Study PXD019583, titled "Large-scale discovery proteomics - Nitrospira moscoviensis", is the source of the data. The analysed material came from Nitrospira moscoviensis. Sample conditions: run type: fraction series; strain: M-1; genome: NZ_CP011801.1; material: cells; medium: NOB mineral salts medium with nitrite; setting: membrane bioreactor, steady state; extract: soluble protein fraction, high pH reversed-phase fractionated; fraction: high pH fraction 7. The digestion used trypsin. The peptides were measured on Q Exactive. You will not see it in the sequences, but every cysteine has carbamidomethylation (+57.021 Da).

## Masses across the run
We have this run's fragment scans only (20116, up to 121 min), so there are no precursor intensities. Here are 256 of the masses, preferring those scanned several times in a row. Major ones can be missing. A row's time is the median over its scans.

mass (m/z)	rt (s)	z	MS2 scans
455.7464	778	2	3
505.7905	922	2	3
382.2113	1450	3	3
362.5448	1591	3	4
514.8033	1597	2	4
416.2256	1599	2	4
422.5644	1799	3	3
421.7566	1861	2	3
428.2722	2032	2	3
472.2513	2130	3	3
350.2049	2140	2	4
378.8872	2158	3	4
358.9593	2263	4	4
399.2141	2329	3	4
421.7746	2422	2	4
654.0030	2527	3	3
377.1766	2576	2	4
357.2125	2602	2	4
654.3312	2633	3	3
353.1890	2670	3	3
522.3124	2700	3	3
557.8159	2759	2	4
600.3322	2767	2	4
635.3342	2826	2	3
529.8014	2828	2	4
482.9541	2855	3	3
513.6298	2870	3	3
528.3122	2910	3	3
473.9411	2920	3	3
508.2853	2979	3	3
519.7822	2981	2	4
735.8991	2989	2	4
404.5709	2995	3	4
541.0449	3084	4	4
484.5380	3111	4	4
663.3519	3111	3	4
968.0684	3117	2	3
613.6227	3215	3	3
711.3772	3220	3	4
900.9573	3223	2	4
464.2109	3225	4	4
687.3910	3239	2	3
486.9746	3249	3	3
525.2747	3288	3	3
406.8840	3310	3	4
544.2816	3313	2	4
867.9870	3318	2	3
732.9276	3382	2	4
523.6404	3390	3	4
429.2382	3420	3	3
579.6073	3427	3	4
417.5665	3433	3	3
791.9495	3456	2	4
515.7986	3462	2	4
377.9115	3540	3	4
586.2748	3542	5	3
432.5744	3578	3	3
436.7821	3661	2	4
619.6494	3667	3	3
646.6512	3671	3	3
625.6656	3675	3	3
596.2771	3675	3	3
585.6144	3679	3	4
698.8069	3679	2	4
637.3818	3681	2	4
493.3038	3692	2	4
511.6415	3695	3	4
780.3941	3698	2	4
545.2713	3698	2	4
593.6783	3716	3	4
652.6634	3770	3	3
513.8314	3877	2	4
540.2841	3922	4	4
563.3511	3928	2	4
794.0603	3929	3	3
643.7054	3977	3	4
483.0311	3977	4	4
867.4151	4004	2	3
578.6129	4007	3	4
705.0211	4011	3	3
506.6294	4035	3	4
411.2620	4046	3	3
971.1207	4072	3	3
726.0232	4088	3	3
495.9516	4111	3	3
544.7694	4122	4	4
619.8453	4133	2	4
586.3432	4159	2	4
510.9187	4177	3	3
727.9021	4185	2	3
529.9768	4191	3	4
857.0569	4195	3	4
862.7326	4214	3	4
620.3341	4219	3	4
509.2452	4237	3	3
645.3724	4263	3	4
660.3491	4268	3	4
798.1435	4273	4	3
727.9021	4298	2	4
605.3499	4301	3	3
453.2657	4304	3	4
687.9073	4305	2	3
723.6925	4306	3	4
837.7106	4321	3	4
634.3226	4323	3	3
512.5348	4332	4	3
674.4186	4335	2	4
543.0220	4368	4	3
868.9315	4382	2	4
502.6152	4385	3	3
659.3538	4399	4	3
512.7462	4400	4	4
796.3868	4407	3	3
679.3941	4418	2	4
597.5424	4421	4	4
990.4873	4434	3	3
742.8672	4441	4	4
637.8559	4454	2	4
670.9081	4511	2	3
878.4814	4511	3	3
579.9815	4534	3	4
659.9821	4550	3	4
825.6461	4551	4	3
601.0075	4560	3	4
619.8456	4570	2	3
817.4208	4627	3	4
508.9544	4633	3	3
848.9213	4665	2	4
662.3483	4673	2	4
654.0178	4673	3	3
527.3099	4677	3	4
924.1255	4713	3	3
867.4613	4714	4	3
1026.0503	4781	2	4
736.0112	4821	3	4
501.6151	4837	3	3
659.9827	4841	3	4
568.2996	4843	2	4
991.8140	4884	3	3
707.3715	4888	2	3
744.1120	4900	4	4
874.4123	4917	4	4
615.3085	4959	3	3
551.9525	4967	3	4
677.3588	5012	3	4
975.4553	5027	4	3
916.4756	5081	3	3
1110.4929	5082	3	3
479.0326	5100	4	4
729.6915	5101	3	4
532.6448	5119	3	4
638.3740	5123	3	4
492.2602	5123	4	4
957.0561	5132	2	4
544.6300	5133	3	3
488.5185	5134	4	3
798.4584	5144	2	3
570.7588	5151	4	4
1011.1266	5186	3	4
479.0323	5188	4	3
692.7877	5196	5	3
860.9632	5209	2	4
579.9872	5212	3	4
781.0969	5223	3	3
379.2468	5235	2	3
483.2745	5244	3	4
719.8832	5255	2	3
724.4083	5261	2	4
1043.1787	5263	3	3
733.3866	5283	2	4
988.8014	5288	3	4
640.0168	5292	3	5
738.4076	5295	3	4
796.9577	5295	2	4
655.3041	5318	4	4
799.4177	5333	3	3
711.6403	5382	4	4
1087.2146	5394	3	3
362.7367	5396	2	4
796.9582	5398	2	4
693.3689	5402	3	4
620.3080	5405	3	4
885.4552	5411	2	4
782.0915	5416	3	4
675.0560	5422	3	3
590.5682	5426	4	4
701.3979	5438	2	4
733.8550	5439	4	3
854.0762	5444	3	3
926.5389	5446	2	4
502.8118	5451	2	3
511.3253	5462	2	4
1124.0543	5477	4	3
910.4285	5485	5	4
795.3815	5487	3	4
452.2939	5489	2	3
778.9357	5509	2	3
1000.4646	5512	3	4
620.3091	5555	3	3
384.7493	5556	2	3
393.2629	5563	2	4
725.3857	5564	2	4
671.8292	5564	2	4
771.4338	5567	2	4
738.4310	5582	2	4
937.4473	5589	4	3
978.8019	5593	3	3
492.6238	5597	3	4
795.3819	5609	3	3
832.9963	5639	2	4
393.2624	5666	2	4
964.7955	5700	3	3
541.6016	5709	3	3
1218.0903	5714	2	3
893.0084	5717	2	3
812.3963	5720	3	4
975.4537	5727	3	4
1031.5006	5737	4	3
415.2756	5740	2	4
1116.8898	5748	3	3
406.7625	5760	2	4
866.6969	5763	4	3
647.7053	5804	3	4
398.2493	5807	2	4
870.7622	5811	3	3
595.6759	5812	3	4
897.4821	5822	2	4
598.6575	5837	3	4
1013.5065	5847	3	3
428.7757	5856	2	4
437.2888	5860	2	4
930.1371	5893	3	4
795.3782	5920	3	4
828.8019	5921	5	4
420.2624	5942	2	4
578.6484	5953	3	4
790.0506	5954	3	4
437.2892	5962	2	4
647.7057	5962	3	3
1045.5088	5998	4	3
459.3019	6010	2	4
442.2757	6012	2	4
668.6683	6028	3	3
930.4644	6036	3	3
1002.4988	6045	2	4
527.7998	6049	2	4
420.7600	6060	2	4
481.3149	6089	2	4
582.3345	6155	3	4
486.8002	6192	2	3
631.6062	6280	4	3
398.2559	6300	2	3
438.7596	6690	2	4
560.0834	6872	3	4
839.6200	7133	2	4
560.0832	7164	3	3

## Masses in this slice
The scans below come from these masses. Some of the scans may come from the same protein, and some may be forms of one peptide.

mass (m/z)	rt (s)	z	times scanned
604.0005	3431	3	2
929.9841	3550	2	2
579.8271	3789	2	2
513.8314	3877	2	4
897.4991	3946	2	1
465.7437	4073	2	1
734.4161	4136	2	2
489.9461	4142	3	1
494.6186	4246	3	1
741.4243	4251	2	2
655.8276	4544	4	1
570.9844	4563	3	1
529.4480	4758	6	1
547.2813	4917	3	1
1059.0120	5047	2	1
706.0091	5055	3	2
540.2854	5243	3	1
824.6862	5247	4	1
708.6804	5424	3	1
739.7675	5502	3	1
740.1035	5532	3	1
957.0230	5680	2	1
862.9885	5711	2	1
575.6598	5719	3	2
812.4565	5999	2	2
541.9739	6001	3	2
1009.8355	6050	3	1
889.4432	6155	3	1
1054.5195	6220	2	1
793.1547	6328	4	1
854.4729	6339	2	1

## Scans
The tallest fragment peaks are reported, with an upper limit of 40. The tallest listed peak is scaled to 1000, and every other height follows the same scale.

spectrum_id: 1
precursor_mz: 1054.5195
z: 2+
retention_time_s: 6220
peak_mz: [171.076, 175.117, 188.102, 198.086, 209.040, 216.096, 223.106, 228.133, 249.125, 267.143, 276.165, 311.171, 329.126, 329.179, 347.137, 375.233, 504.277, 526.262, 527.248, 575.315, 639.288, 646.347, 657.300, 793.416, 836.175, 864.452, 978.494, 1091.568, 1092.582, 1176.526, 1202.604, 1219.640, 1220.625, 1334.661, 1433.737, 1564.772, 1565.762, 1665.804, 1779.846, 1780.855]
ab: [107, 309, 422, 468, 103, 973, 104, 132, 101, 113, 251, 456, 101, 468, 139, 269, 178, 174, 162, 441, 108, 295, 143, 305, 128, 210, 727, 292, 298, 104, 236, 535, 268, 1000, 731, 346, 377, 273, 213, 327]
Matched peaks:
  175.117 y1
  276.165 y2
  375.233 y3
  504.277 y4
  575.315 y5
  646.347 y6
  793.416 y7
  864.452 y8
  978.494 y9
  1091.568 y10
  1219.640 y11
  1334.661 y12
  1433.737 y13
  1564.772 y14
  1665.804 y15
  1779.846 y16
  216.096 b2
  329.179 b3
  1202.604 y11-NH3
  198.086 b2-H2O
  311.171 b3-H2O
  526.262 b5-H2O
  527.248 b5-NH3
  657.300 b6-H2O
  188.102 a2
  228.133 int. IN
  329.126 int. NTM-H2O
  347.137 int. NTM
  1780.855 y16+i
Proposed peptide: NTINTMVDQLNAFAAEVTR 0.99

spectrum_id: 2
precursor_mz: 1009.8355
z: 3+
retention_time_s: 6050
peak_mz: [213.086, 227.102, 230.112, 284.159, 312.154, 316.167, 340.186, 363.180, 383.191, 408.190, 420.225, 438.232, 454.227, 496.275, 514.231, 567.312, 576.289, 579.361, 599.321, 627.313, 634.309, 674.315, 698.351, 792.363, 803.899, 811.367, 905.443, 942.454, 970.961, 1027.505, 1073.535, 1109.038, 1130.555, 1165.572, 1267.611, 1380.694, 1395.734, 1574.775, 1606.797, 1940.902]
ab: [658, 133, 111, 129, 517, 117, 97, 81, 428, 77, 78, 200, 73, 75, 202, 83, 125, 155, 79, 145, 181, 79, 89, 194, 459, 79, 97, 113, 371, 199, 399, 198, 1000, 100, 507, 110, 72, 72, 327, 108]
Matched peaks:
  363.180 y3
  576.289 y5
  792.363 y7
  905.443 y8
  1073.535 y10
  1130.555 y11
  1267.611 y12
  634.309 y12^2
  1380.694 y13
  1606.797 y15
  803.899 y15^2
  942.454 y18^2
  1940.902 y19
  970.961 y19^2
  1027.505 y20^2
  1109.038 y21^2
  1165.572 y22^2
  496.275 b5
  567.312 b6
  698.351 b7
  213.086 int. PD
  227.102 int. PE
  312.154 int. PDV
  316.167 int. AML
  340.186 int. PEL
  383.191 int. PDVA
  408.190 int. MLY
  514.231 int. PDVAM
  627.313 int. PDVAML
Proposed peptide: ALPDVAMLYLGGGYPELHGPALSENVGMR 0.99

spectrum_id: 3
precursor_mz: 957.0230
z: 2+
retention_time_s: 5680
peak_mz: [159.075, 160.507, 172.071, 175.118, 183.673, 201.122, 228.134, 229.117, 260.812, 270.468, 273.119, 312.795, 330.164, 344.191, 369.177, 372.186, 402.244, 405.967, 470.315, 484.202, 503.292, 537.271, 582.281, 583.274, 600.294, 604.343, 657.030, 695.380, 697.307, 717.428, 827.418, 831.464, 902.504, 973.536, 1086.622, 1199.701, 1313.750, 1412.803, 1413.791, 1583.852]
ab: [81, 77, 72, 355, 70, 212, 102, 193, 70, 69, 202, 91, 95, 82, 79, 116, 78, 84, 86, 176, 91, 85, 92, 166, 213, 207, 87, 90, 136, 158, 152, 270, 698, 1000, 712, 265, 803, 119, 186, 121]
Matched peaks:
  175.118 y1
  402.244 y3
  503.292 y4
  604.343 y5
  717.428 y6
  831.464 y7
  902.504 y8
  973.536 y9
  1086.622 y10
  1199.701 y11
  1313.750 y12
  1412.803 y13
  229.117 b2
  330.164 b3
  600.294 b6
  827.418 b8
  369.177 b4-H2O
  484.202 b5-NH3
  582.281 b6-H2O
  583.274 b6-NH3
  697.307 b7-NH3
  201.122 a2
  159.075 int. TG
  172.071 int. GN
  228.134 int. NL
  273.119 int. TGN
  372.186 int. TGNV
Proposed peptide: DLTGNVNLLAANLTTQVR 0.99

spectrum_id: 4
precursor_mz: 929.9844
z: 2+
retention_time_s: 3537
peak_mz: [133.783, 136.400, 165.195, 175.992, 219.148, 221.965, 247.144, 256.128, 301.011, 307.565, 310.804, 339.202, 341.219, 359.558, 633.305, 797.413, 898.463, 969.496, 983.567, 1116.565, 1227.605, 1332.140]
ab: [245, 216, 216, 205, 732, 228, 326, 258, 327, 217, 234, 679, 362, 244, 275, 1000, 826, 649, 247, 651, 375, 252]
Matched peaks:
  797.413 y7
  898.463 y8
  969.496 y9
  1116.565 y10
  247.144 b2
  1227.605 y11-NH3
  219.148 a2
  256.128 int. TGP
  339.202 int. PLQ
Proposed peptide: FVTGPLQFATPEHTSVK 0.90

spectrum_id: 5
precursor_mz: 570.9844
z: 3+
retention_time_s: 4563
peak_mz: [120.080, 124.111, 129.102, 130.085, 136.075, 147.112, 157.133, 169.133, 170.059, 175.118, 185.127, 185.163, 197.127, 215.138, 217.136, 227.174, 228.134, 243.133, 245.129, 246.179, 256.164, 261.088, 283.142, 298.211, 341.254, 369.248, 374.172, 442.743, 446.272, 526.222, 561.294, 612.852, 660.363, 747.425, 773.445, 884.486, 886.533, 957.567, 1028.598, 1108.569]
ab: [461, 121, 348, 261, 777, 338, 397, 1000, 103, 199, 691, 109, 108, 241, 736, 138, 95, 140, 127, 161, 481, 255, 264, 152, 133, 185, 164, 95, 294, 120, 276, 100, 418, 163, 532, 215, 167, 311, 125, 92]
Matched peaks:
  147.112 y1
  246.179 y2
  747.425 y7
  884.486 y8
  442.743 y8^2
  612.852 y11^2
  245.129 b2
  374.172 b3
  129.102 y1-H2O
  130.085 y1-NH3
  341.254 y3-H2O
  217.136 a2
Proposed peptide: IMELLNLHTTADLVK 0.99

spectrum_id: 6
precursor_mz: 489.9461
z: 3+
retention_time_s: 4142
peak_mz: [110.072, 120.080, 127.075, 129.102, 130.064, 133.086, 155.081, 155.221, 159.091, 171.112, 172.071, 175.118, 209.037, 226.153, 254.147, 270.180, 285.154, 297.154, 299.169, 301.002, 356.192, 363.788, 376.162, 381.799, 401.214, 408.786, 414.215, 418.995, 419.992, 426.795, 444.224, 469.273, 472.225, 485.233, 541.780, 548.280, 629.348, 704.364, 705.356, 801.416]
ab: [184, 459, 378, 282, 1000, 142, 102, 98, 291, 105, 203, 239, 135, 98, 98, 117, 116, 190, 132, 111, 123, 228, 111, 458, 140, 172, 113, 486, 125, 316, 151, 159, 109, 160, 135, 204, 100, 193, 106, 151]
Matched peaks:
  548.280 y5
  704.364 y7
  801.416 y8
  401.214 y8^2
  171.112 b2
  270.180 b3
  469.273 b5
  129.102 y1-H2O
  159.091 W immonium
Proposed peptide: LGVQAVVPGVGGTWK 0.90

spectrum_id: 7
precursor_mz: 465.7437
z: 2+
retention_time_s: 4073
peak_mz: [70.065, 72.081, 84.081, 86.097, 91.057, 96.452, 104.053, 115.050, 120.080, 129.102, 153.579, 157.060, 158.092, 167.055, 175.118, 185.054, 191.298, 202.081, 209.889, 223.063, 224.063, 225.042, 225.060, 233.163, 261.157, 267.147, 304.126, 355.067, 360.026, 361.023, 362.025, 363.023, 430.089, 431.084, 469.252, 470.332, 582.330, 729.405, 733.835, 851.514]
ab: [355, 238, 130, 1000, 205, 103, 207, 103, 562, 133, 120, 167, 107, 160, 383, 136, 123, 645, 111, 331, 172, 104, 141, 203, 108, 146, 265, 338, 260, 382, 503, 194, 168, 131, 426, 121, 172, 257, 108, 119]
Matched peaks:
  175.118 y1
  469.252 y3
  729.405 y5
  202.081 b2
  158.092 y1-NH3
  185.054 b2-NH3
  86.097 L/I immonium
  120.080 F immonium
Proposed peptide: SNFIFFR 0.95

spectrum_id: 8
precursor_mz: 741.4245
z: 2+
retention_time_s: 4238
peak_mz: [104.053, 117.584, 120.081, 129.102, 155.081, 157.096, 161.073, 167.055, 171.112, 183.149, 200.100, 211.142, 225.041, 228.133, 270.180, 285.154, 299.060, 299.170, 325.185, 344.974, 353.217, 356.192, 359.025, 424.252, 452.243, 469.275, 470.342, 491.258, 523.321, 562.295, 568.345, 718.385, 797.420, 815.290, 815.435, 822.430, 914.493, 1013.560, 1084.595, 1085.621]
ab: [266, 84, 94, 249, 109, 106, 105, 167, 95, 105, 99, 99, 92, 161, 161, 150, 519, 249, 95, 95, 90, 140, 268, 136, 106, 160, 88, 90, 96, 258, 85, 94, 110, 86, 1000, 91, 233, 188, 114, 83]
Matched peaks:
  491.258 y4
  562.295 y5
  718.385 y7
  815.435 y8
  914.493 y9
  1013.560 y10
  1084.595 y11
  171.112 b2
  270.180 b3
  469.275 b5
  568.345 b6
  129.102 y1-H2O
  797.420 y8-H2O
  452.243 b5-NH3
  155.081 int. PG
  157.096 int. GV
  200.100 int. QA
  228.133 int. VQ
  285.154 int. GVQ
  299.170 int. VQA
  325.185 int. PGVA
  353.217 int. VVPG
  356.192 int. GVQA
Proposed peptide: LGVQAVVPGVAGTWK 0.99

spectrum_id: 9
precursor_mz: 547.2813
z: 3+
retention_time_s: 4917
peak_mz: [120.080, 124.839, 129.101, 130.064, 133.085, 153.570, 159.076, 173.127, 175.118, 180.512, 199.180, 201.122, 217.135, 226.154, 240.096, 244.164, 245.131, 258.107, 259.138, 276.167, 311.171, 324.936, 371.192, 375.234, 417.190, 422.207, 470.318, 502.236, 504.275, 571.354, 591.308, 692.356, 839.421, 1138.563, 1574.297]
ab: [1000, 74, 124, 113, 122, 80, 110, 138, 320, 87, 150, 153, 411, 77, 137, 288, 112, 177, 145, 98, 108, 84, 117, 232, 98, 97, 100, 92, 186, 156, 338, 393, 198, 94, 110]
Matched peaks:
  175.118 y1
  276.167 y2
  375.234 y3
  504.275 y4
  591.308 y5
  692.356 y6
  839.421 y7
  245.131 b2
  502.236 b4
  259.138 y2-NH3
  217.135 a2
  173.127 int. LS-CO
  201.122 int. LS
  240.096 int. EQ-H2O
  258.107 int. EQ
  371.192 int. IEQ
  120.080 F immonium
Proposed peptide: MIEQLSVFTSEVTR 0.99

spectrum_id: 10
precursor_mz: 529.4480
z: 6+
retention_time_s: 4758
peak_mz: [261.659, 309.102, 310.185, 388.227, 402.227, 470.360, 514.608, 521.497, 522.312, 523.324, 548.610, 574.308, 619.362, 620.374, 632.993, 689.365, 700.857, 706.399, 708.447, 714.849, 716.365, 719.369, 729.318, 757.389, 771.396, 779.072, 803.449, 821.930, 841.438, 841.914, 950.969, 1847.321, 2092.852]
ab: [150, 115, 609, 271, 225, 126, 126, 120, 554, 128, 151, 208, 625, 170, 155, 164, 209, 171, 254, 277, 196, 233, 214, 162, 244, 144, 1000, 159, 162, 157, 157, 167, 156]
Matched peaks:
  522.312 y4
  261.659 y4^2
  619.362 y5
  310.185 y5^2
  706.399 y6
  803.449 y7
  402.227 y7^2
  689.365 y6-NH3
  719.369 b14-NH3^2
Proposed peptide: AAAETIDVDRVEALAHGAGHLASLPSPPHLR 0.60

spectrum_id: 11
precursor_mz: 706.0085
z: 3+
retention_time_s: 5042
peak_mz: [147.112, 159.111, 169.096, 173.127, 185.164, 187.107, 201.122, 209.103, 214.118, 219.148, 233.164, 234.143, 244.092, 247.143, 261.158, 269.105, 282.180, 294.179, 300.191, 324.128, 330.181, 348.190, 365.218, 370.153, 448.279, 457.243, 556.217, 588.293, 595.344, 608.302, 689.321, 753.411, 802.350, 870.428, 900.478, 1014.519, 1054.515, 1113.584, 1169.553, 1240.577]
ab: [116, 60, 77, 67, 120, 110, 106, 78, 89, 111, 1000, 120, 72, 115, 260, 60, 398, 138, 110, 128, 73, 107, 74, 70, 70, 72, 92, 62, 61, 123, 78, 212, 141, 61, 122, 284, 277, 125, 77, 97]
Matched peaks:
  147.112 y1
  294.179 y2
  365.218 y3
  608.302 y5
  870.428 y7
  1054.515 y9
  1169.553 y10
  1240.577 y11
  689.321 y12^2
  261.158 b2
  348.190 y3-NH3
  233.164 a2
  173.127 int. VT-CO
  201.122 int. VT
  209.103 int. HA
  214.118 int. VN
  219.148 int. FV-CO
  244.092 int. NE
  247.143 int. FV
  269.105 int. MH
  324.128 int. HAD
  370.153 int. TMH
Proposed peptide: FIFVTMHADPSYVNEAFK 0.99
Likely co-fragmented peptide: VSLVNFGTFTISK (2+, m/z 706.89): b2 187.107, y2 234.143, b3 300.191, y5 595.344, y7 753.411, y8 900.478, y9 1014.519, y10 1113.584

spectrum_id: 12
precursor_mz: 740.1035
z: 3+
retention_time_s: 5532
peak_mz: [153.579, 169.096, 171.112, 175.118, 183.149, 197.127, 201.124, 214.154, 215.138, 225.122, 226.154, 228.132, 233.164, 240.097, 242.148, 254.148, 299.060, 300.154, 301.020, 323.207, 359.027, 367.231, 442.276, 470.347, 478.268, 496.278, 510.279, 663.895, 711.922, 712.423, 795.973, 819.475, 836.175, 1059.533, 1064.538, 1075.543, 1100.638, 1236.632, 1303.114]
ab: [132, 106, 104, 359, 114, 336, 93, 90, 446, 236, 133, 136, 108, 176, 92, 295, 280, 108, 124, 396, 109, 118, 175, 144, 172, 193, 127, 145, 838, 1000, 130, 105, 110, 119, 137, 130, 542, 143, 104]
Matched peaks:
  175.118 y1
  442.276 y4
  819.475 y7
  1100.638 y10
  711.922 y13^2
  795.973 y15^2
  300.154 b3
  225.122 b2-H2O
  496.278 b5-H2O
  215.138 a2
  323.207 int. PPK
  712.423 y13^2+i
Proposed peptide: ELGITLPAPPKPLATYIPAVR via the M+1 peak 0.90

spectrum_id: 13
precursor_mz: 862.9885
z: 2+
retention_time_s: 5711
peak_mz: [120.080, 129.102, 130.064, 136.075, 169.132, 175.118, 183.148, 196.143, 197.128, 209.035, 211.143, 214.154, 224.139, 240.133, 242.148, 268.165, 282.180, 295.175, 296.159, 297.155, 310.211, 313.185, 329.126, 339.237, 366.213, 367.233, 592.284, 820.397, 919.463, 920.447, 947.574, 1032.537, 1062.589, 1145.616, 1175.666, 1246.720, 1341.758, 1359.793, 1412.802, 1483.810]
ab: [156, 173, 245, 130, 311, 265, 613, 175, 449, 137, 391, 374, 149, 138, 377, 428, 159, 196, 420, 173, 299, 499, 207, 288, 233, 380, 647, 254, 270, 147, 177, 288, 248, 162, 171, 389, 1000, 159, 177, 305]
Matched peaks:
  175.118 y1
  592.284 y6
  820.397 y8
  919.463 y9
  1032.537 y10
  1145.616 y11
  1341.758 y13
  1412.802 y14
  1483.810 y15
  242.148 b2
  313.185 b3
  224.139 b2-H2O
  295.175 b3-H2O
  296.159 b3-NH3
  366.213 b4-H2O
  214.154 a2
  169.132 int. PV-CO
  197.128 int. PV
  240.133 int. AAP
  268.165 int. APV
  310.211 int. PVL
Proposed peptide: QLAAPVLLVIDGSAMAR 0.99

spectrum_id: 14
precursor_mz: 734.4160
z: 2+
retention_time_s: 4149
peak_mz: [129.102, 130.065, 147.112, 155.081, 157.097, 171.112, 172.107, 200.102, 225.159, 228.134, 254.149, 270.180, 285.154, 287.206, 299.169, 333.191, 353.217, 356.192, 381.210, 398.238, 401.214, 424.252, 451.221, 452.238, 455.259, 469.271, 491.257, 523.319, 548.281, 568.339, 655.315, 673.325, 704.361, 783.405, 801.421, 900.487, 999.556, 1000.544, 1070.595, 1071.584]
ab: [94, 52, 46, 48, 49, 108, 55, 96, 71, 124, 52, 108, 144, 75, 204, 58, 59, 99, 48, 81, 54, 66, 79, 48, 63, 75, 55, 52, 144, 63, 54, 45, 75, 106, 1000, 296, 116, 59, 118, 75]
Same neutral mass as scan 6, at another charge and at about the same time. Shared peaks include that scan's b2, b3, b5, y5, y7, y8 and y8^2.
Matched peaks:
  147.112 y1
  333.191 y2
  491.257 y4
  548.281 y5
  704.361 y7
  801.421 y8
  401.214 y8^2
  900.487 y9
  999.556 y10
  1070.595 y11
  171.112 b2
  270.180 b3
  398.238 b4
  469.271 b5
  568.339 b6
  129.102 y1-H2O
  783.405 y8-H2O
  381.210 b4-NH3
  155.081 int. PG
  157.097 int. GV
  172.107 int. QA-CO
  200.102 int. QA
  228.134 int. VQ
  254.149 int. VPG
  285.154 int. GVQ
  299.169 int. VQA
  353.217 int. VVPG
  356.192 int. GVQA
Proposed peptide: LGVQAVVPGVGGTWK 0.99

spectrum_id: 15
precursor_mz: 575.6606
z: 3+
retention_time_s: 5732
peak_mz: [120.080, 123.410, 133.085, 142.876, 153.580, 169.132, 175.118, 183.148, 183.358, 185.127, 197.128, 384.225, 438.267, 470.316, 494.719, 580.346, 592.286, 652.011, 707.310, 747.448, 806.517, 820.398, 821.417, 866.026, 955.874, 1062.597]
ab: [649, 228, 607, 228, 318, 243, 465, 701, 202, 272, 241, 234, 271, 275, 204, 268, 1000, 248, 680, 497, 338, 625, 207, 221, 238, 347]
The same neutral mass as scan 13, in a different charge state and at about the same time. Shared peaks include scan 13's y1, y6 and y8.
Matched peaks:
  175.118 y1
  592.286 y6
  707.310 y7
  820.398 y8
  384.225 b4
  580.346 b6
  806.517 b8
Proposed peptide: QLAAPVLLVIDGSAMAR 0.90

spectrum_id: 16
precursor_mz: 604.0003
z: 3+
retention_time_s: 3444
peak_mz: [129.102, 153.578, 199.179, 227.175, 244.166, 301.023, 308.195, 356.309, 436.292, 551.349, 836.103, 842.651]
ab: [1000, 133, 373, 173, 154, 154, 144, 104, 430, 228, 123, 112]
Matched peaks:
  244.166 y2
  551.349 y5
  227.175 b2
  436.292 y4-H2O
  199.179 a2
  308.195 int. LPP
Proposed peptide: LLM(ox)PDHPAPSALPPLKP 0.60

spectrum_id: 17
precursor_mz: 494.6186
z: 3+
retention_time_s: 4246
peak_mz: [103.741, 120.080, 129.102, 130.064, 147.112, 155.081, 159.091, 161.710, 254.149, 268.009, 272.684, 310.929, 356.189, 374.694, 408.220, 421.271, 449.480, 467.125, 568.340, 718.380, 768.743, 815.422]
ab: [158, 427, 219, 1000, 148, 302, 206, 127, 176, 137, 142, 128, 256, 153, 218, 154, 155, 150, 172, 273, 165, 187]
Matched peaks:
  147.112 y1
  718.380 y7
  408.220 y8^2
  568.340 b6
  129.102 y1-H2O
  254.149 int. VPG
  159.091 W immonium
Proposed peptide: LGVQAVVPGVAGTWK 0.90

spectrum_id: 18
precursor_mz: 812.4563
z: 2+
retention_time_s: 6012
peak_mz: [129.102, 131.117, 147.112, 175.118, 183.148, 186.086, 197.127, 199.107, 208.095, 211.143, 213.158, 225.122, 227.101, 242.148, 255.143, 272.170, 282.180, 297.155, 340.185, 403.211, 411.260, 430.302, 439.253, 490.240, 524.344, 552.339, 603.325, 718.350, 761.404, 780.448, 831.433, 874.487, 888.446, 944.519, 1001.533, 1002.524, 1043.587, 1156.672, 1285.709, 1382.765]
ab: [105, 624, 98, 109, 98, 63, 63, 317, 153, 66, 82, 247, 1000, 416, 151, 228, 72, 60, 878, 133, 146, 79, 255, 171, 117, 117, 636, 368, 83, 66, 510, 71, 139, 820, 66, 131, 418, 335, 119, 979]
Matched peaks:
  175.118 y1
  272.170 y2
  403.211 y3
  490.240 y4
  603.325 y5
  718.350 y6
  831.433 y7
  944.519 y8
  1043.587 y9
  1156.672 y10
  1285.709 y11
  1382.765 y12
  242.148 b2
  255.143 y2-NH3
  225.122 b2-NH3
  199.107 int. PE-CO
  213.158 int. LV
  227.101 int. PE
  340.185 int. PEL
  439.253 int. PELV
  552.339 int. PELVL
Proposed peptide: LQPELVLLDISMPR 0.99

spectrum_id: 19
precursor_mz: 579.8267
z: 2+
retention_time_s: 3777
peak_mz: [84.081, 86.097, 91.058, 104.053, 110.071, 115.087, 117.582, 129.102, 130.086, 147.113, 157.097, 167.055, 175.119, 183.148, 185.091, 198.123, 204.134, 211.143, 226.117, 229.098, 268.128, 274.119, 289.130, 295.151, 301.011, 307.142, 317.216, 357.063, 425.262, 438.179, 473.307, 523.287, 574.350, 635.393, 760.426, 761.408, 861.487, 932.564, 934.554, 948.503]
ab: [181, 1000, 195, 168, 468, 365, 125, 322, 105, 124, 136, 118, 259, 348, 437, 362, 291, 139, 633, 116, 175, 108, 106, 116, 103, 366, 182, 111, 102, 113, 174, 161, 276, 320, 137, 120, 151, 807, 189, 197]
Matched peaks:
  147.113 y1
  204.134 y2
  317.216 y3
  473.307 y5
  574.350 y6
  760.426 y7
  861.487 y8
  948.503 y9
  523.287 y10^2
  211.143 b2
  129.102 y1-H2O
  130.086 y1-NH3
  183.148 a2
  84.081 K-NH3 immonium
  86.097 L/I immonium
Proposed peptide: LPSTWTGVLGK 0.99

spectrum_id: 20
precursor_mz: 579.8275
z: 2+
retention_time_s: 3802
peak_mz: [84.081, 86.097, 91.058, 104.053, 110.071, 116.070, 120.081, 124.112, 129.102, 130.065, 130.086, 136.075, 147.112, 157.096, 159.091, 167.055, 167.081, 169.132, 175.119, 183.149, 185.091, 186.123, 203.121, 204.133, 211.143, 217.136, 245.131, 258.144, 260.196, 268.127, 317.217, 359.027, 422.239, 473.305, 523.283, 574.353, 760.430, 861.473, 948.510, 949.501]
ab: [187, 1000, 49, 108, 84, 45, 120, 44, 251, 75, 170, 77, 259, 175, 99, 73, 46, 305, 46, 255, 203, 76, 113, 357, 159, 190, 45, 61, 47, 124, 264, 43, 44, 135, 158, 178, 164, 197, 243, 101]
Same precursor as scan 19 and at about the same time. Recurring here: that scan's y2, y3, y5, y6, y7, y8, y9 and y10^2.
Matched peaks:
  147.112 y1
  204.133 y2
  317.217 y3
  473.305 y5
  574.353 y6
  760.430 y7
  861.473 y8
  948.510 y9
  523.283 y10^2
  211.143 b2
  129.102 y1-H2O
  130.086 y1-NH3
  186.123 y2-H2O
  422.239 y8-H2O^2
  183.149 a2
  157.096 int. GV
  167.081 int. PS-H2O
  185.091 int. PS
  258.144 int. TGV
  84.081 K-NH3 immonium
  86.097 L/I immonium
  159.091 W immonium
Proposed peptide: LPSTWTGVLGK 0.99

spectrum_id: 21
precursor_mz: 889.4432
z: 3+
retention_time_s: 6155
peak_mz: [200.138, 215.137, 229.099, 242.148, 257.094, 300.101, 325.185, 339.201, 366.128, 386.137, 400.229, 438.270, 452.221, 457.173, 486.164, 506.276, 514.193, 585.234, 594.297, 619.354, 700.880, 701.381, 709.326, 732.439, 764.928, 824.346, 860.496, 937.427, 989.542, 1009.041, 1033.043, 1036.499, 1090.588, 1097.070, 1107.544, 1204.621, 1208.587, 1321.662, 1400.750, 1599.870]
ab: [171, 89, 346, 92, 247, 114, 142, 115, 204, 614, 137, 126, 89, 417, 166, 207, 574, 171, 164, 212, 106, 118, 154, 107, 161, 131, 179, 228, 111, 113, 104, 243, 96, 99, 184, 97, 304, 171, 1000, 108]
Matched peaks:
  506.276 y4
  619.354 y5
  732.439 y6
  860.496 y7
  989.542 y8
  1090.588 y9
  1204.621 y10
  1400.750 y12
  700.880 y12^2
  764.928 y13^2
  1599.870 y14
  594.297 y10-NH3^2
  366.128 int. SDY
  701.381 y12^2+i
Proposed peptide: CLEAGASDYVAKPVNTEQLLSMLR via the M+1 peak 0.90

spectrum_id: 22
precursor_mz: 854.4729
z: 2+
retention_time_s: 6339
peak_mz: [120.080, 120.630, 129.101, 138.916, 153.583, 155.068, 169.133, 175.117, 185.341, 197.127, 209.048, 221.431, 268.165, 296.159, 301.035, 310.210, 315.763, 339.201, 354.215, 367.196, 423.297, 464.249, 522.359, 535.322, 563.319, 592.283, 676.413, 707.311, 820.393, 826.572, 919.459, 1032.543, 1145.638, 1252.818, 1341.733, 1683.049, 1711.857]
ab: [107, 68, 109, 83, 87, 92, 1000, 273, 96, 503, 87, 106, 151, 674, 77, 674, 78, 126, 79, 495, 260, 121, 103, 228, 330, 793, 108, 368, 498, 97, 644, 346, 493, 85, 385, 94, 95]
Relative to scan 15, this peptide measures about 17.03 Da lighter. The peaks in common include scan 15's y1, y6, y7 and y8. Moved by the same mass: scan 15's b4 to 367.196, b6 to 563.319.
Matched peaks:
  175.117 y1
  592.283 y6
  707.311 y7
  820.393 y8
  919.459 y9
  1032.543 y10
  1145.638 y11
  1341.733 y13
  296.159 b3
  367.196 b4
  464.249 b5
  563.319 b6
  197.127 a2
  268.165 a3
  339.201 a4
  535.322 a6
  310.210 int. PVL
  423.297 int. PVLL
  522.359 int. PVLLV
Proposed peptide: (pyro)-QLAAPVLLVIDGSAMAR 0.99

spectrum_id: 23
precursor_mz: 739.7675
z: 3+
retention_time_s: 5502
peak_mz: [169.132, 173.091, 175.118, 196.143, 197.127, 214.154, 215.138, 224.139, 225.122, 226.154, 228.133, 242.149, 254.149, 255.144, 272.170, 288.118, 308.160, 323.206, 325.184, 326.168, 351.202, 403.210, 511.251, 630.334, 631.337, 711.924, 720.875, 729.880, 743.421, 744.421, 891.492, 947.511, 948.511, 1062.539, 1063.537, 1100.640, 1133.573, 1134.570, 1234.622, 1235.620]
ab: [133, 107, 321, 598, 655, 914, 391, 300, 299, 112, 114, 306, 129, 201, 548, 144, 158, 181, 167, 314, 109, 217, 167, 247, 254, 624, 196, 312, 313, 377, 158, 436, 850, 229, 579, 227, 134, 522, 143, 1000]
Matched peaks:
  175.118 y1
  1100.640 y10
  711.924 y13^2
  351.202 y6-NH3^2
  225.122 b2-H2O
  215.138 a2
Proposed peptide: ELGITLPAPPKPLATYIPAVR 0.60
Likely co-fragmented peptide: QLTADGFLNLMPR (2+, m/z 738.38): b2 242.149, y2 272.170, y3 403.210, y5 630.334, y6 743.421, y8 947.511, y9 1062.539, y10 1133.573, y11 1234.622

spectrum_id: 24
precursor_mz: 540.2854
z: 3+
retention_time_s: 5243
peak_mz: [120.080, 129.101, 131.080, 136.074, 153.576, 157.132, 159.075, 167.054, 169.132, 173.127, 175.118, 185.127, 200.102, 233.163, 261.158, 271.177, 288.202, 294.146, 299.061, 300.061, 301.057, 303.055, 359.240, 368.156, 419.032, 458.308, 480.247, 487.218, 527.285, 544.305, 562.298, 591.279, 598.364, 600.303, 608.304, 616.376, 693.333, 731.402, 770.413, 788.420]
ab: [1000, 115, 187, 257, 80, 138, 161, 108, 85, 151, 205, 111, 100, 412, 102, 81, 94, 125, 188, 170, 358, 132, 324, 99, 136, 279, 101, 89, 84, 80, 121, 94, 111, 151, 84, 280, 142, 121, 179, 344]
Matched peaks:
  294.146 y2
  480.247 y4
  608.304 y5
  159.075 b2
  487.218 b5
  600.303 b6
  129.101 y1-H2O
  544.305 y5-CH4SO
  591.279 y5-NH3
  131.080 a2
Proposed peptide: SAAQELVQAIQSVM(ox)K 0.90

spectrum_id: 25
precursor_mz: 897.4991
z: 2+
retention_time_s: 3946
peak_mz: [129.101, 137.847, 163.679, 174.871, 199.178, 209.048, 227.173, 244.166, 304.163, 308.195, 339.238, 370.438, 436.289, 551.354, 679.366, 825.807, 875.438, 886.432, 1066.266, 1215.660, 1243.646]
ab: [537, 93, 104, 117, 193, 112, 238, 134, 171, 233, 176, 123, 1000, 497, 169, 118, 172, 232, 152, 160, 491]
Matched peaks:
  244.166 y2
  551.354 y5
  227.173 b2
  875.438 b8
  1243.646 b12
  339.238 y3-H2O
  436.289 y4-H2O
  199.178 a2
  308.195 int. LPP
Proposed peptide: LLMPDHPAPSALPPLKP 0.90

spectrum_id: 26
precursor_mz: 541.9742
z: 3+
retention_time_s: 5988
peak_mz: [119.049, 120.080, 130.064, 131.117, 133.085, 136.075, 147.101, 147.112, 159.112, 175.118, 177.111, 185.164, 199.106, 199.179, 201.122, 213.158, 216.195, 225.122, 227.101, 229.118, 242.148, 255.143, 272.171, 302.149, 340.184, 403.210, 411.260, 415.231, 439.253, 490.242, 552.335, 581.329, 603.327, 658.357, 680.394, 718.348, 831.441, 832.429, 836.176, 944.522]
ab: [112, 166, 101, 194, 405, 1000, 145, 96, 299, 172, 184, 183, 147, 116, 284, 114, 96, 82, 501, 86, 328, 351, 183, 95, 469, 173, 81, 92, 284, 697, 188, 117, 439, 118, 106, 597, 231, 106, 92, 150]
Same neutral mass as scan 18, at another charge and at about the same time. Shared peaks include scan 18's y1, y2, y3, y4, y5, y6, y7 and y8.
Matched peaks:
  175.118 y1
  272.171 y2
  403.210 y3
  490.242 y4
  603.327 y5
  718.348 y6
  831.441 y7
  944.522 y8
  242.148 b2
  581.329 b5
  680.394 b6
  255.143 y2-NH3
  225.122 b2-NH3
  340.184 int. PEL
  439.253 int. PELV
  552.335 int. PELVL
Proposed peptide: LQPELVLLDISMPR 0.99

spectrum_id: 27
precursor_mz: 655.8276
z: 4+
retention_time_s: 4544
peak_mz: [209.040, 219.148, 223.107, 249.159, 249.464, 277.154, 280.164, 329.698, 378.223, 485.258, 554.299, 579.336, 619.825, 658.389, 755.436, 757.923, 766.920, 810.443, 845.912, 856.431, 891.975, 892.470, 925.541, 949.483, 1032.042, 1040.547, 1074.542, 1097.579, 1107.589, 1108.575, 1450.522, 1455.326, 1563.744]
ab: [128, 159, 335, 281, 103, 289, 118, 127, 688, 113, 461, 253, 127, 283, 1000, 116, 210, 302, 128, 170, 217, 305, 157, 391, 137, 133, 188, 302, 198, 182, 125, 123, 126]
Matched peaks:
  579.336 y5
  766.920 y13^2
  810.443 y14^2
  891.975 y15^2
  949.483 y16^2
  1074.542 y18^2
  757.923 y13-H2O^2
  892.470 y15^2+i
Proposed peptide: EPVFSYDYSIQRPTWATPHGLR 0.90
Likely co-fragmented peptide: SYGIHVAQLAGLPPSVISR (3+, m/z 655.70): y6 658.389, b8 856.431, y9 925.541, b10 1040.547, b11 1097.579

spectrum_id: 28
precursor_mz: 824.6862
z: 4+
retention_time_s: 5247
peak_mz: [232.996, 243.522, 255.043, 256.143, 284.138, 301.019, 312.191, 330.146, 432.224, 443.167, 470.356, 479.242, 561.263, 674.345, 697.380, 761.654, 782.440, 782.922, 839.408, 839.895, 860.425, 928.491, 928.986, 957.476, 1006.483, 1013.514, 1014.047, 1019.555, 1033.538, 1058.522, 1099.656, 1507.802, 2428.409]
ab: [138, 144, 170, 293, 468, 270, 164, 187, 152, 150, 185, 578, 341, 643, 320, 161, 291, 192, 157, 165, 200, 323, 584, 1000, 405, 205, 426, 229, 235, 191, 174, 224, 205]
Matched peaks:
  432.224 y4
  561.263 y5
  674.345 y6
  860.425 y7
  957.476 y8
  479.242 y8^2
  1058.522 y9
  782.440 b15^2
  312.191 int. IPT
Proposed peptide: AVPLSPPRPIPTAHELGYEPLTPWIEAGER via the M+2 peak 0.60

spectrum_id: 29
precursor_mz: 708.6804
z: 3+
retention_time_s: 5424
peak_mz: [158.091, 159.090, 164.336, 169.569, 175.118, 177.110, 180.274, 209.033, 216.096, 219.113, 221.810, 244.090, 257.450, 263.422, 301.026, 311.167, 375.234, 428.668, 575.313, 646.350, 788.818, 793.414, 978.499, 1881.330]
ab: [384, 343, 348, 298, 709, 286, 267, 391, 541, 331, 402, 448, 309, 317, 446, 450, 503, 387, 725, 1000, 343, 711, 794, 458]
Compared with scan 1, the neutral mass is about 15.99 Da heavier. Shared peaks include scan 1's b2, y1, y3, y5, y6, y7 and y9.
Matched peaks:
  175.118 y1
  375.234 y3
  575.313 y5
  646.350 y6
  793.414 y7
  978.499 y9
  216.096 b2
  158.091 y1-NH3
  311.167 b3-H2O
  219.113 int. AF
  244.090 int. DQ
Proposed peptide: NTINTM(ox)VDQLNAFAAEVTR 0.90

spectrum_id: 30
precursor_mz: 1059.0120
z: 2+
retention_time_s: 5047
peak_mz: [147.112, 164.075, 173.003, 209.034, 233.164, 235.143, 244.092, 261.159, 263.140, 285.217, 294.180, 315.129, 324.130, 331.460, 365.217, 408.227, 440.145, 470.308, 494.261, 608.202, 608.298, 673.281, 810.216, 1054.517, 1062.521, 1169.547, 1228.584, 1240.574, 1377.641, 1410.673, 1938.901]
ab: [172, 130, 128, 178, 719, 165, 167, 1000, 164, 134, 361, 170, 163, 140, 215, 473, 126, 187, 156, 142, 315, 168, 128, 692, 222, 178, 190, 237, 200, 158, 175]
Matched peaks:
  147.112 y1
  294.180 y2
  365.217 y3
  494.261 y4
  608.298 y5
  1054.517 y9
  1169.547 y10
  1240.574 y11
  1377.641 y12
  261.159 b2
  408.227 b3
  1228.584 b11-H2O
  233.164 a2
  235.143 int. YV-CO
  244.092 int. NE
  263.140 int. YV
  315.129 int. NEA
  324.130 int. HAD
Proposed peptide: FIFVTMHADPSYVNEAFK via the M+1 peak 0.99

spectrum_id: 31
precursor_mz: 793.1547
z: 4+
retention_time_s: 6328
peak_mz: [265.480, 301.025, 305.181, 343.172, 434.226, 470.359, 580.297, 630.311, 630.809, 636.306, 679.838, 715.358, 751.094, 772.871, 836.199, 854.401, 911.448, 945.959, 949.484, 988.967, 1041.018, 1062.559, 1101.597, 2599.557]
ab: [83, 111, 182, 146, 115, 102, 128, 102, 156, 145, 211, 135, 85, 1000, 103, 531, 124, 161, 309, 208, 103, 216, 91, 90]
Matched peaks:
  305.181 y3
  434.226 y4
  949.484 y9
  1062.559 y10
  343.172 b3
  630.311 b11^2
  679.838 b12^2
  715.358 b13^2
  772.871 b14^2
  854.401 b15^2
  945.959 b17-NH3^2
  988.967 b18-H2O^2
  630.809 b11^2+i
Proposed peptide: RADGREEALNFVADYLSSLITATEIESAK 0.90

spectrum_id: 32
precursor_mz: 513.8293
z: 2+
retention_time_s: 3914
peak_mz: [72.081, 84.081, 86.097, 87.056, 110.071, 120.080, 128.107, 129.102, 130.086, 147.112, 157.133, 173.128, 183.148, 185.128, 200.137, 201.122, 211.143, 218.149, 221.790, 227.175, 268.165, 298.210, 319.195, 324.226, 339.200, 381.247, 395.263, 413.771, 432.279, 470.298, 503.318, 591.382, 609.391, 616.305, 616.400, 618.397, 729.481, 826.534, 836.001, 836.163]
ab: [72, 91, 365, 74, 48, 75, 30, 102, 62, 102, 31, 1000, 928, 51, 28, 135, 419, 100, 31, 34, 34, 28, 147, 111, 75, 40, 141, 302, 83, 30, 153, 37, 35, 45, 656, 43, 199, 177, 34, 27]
Matched peaks:
  147.112 y1
  218.149 y2
  319.195 y3
  432.279 y4
  503.318 y5
  616.400 y6
  729.481 y7
  826.534 y8
  413.771 y8^2
  201.122 b2
  129.102 y1-H2O
  130.086 y1-NH3
  200.137 y2-H2O
  173.128 a2
  157.133 int. LA-CO
  183.148 int. LP-CO
  185.128 int. LA
  211.143 int. LP
  227.175 int. IL
  298.210 int. ILA
  324.226 int. LPI
  395.263 int. PILA
  609.391 int. PILALT
  84.081 K-NH3 immonium
  86.097 L/I immonium
Proposed peptide: SLPILALTAK 0.99

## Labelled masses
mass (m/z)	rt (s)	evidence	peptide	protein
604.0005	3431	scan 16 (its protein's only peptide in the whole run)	LLM(ox)PDHPAPSALPPLKP (uncertain)	Ferredoxin, 2Fe-2S (A0A0K2G9D9), if the peptide is right (rests on one peptide)
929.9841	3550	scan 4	FVTGPLQFATPEHTSVK	DUF5666 domain-containing protein (A0A0K2GJD1)
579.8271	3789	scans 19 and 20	LPSTWTGVLGK	histidine kinase (A0A0K2GE31)
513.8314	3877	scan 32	SLPILALTAK	histidine kinase (A0A0K2GE31)
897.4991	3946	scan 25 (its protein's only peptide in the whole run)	LLMPDHPAPSALPPLKP	Ferredoxin, 2Fe-2S (A0A0K2G9D9) (rests on one peptide)
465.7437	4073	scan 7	SNFIFFR	DUF5666 domain-containing protein (A0A0K2GJD1)
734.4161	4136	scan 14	LGVQAVVPGVGGTWK	histidine kinase (A0A0K2GE31)
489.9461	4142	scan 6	LGVQAVVPGVGGTWK	histidine kinase (A0A0K2GE31)
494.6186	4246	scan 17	LGVQAVVPGVAGTWK	histidine kinase (A0A0K2GE31)
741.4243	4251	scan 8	LGVQAVVPGVAGTWK	histidine kinase (A0A0K2GE31)
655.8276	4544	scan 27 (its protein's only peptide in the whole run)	EPVFSYDYSIQRPTWATPHGLR	Uncharacterized protein (A0A0K2G9K5) (rests on one peptide)
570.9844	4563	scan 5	IMELLNLHTTADLVK	Response regulator, LuxR family (A0A0K2GIJ7)
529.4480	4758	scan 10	AAAETIDVDRVEALAHGAGHLASLPSPPHLR (uncertain)	cbiA, if the peptide is right
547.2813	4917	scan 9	MIEQLSVFTSEVTR	histidine kinase (A0A0K2GE31)
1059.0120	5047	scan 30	FIFVTMHADPSYVNEAFK via the M+1 peak	Response regulator, LuxR family (A0A0K2GIJ7)
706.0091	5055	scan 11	FIFVTMHADPSYVNEAFK	Response regulator, LuxR family (A0A0K2GIJ7)
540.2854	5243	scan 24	SAAQELVQAIQSVM(ox)K	Response regulator, LuxR family (A0A0K2GIJ7)
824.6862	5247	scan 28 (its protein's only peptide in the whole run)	AVPLSPPRPIPTAHELGYEPLTPWIEAGER via the M+2 peak (uncertain)	phrA, if the peptide is right (rests on one peptide)
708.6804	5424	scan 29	NTINTM(ox)VDQLNAFAAEVTR	histidine kinase (A0A0K2GE31)
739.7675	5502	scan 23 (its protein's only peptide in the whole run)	ELGITLPAPPKPLATYIPAVR (uncertain)	Endoribonuclease L-PSP/chorismate mutase-like domain-containing protein (A0A0K2GD66), if the peptide is right (rests on one peptide)
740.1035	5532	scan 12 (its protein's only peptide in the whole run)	ELGITLPAPPKPLATYIPAVR via the M+1 peak	Endoribonuclease L-PSP/chorismate mutase-like domain-containing protein (A0A0K2GD66) (rests on one peptide)
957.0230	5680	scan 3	DLTGNVNLLAANLTTQVR	histidine kinase (A0A0K2GE31)
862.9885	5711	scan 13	QLAAPVLLVIDGSAMAR	cbiA
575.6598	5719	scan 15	QLAAPVLLVIDGSAMAR	cbiA
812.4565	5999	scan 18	LQPELVLLDISMPR	Response regulator, LuxR family (A0A0K2GIJ7)
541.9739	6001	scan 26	LQPELVLLDISMPR	Response regulator, LuxR family (A0A0K2GIJ7)
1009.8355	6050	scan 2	ALPDVAMLYLGGGYPELHGPALSENVGMR	cbiA
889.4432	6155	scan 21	CLEAGASDYVAKPVNTEQLLSMLR via the M+1 peak	histidine kinase (A0A0K2GE31)
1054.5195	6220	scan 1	NTINTMVDQLNAFAAEVTR	histidine kinase (A0A0K2GE31)
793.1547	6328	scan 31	RADGREEALNFVADYLSSLITATEIESAK	Uncharacterized protein (A0A0K2G6U1)
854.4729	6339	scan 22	(pyro)-QLAAPVLLVIDGSAMAR	cbiA

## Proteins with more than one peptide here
- Scans 1, 3, 6, 8, 9, 14, 17, 19, 20, 21, 29 and 32: 8 peptides of histidine kinase (NITMOv2_2703, A0A0K2GE31). These scans cover residues 52-62, 167-180, 438-456, 467-481, 927-941, 1126-1143, 2053-2062 and 2071-2094 of its 2099 residues.
- Scans 2, 13, 15 and 22: 2 peptides of Cobyrinate a,c-diamide synthase (cbiA, A0A0K2GBA6). These scans cover residues 112-128 and 289-317 of its 468 residues. Scan 10 may belong here too.
- Scans 4 and 7: 2 peptides of DUF5666 domain-containing protein (NITMOv2_4586, A0A0K2GJD1). These scans cover residues 212-218 and 266-282 of its 327 residues.
- Scans 5, 11, 18, 24, 26 and 30: 4 peptides of Response regulator, LuxR family (NITMOv2_4038, A0A0K2GIJ7). These scans cover residues 46-59, 78-95, 106-120 and 189-203 of its 214 residues.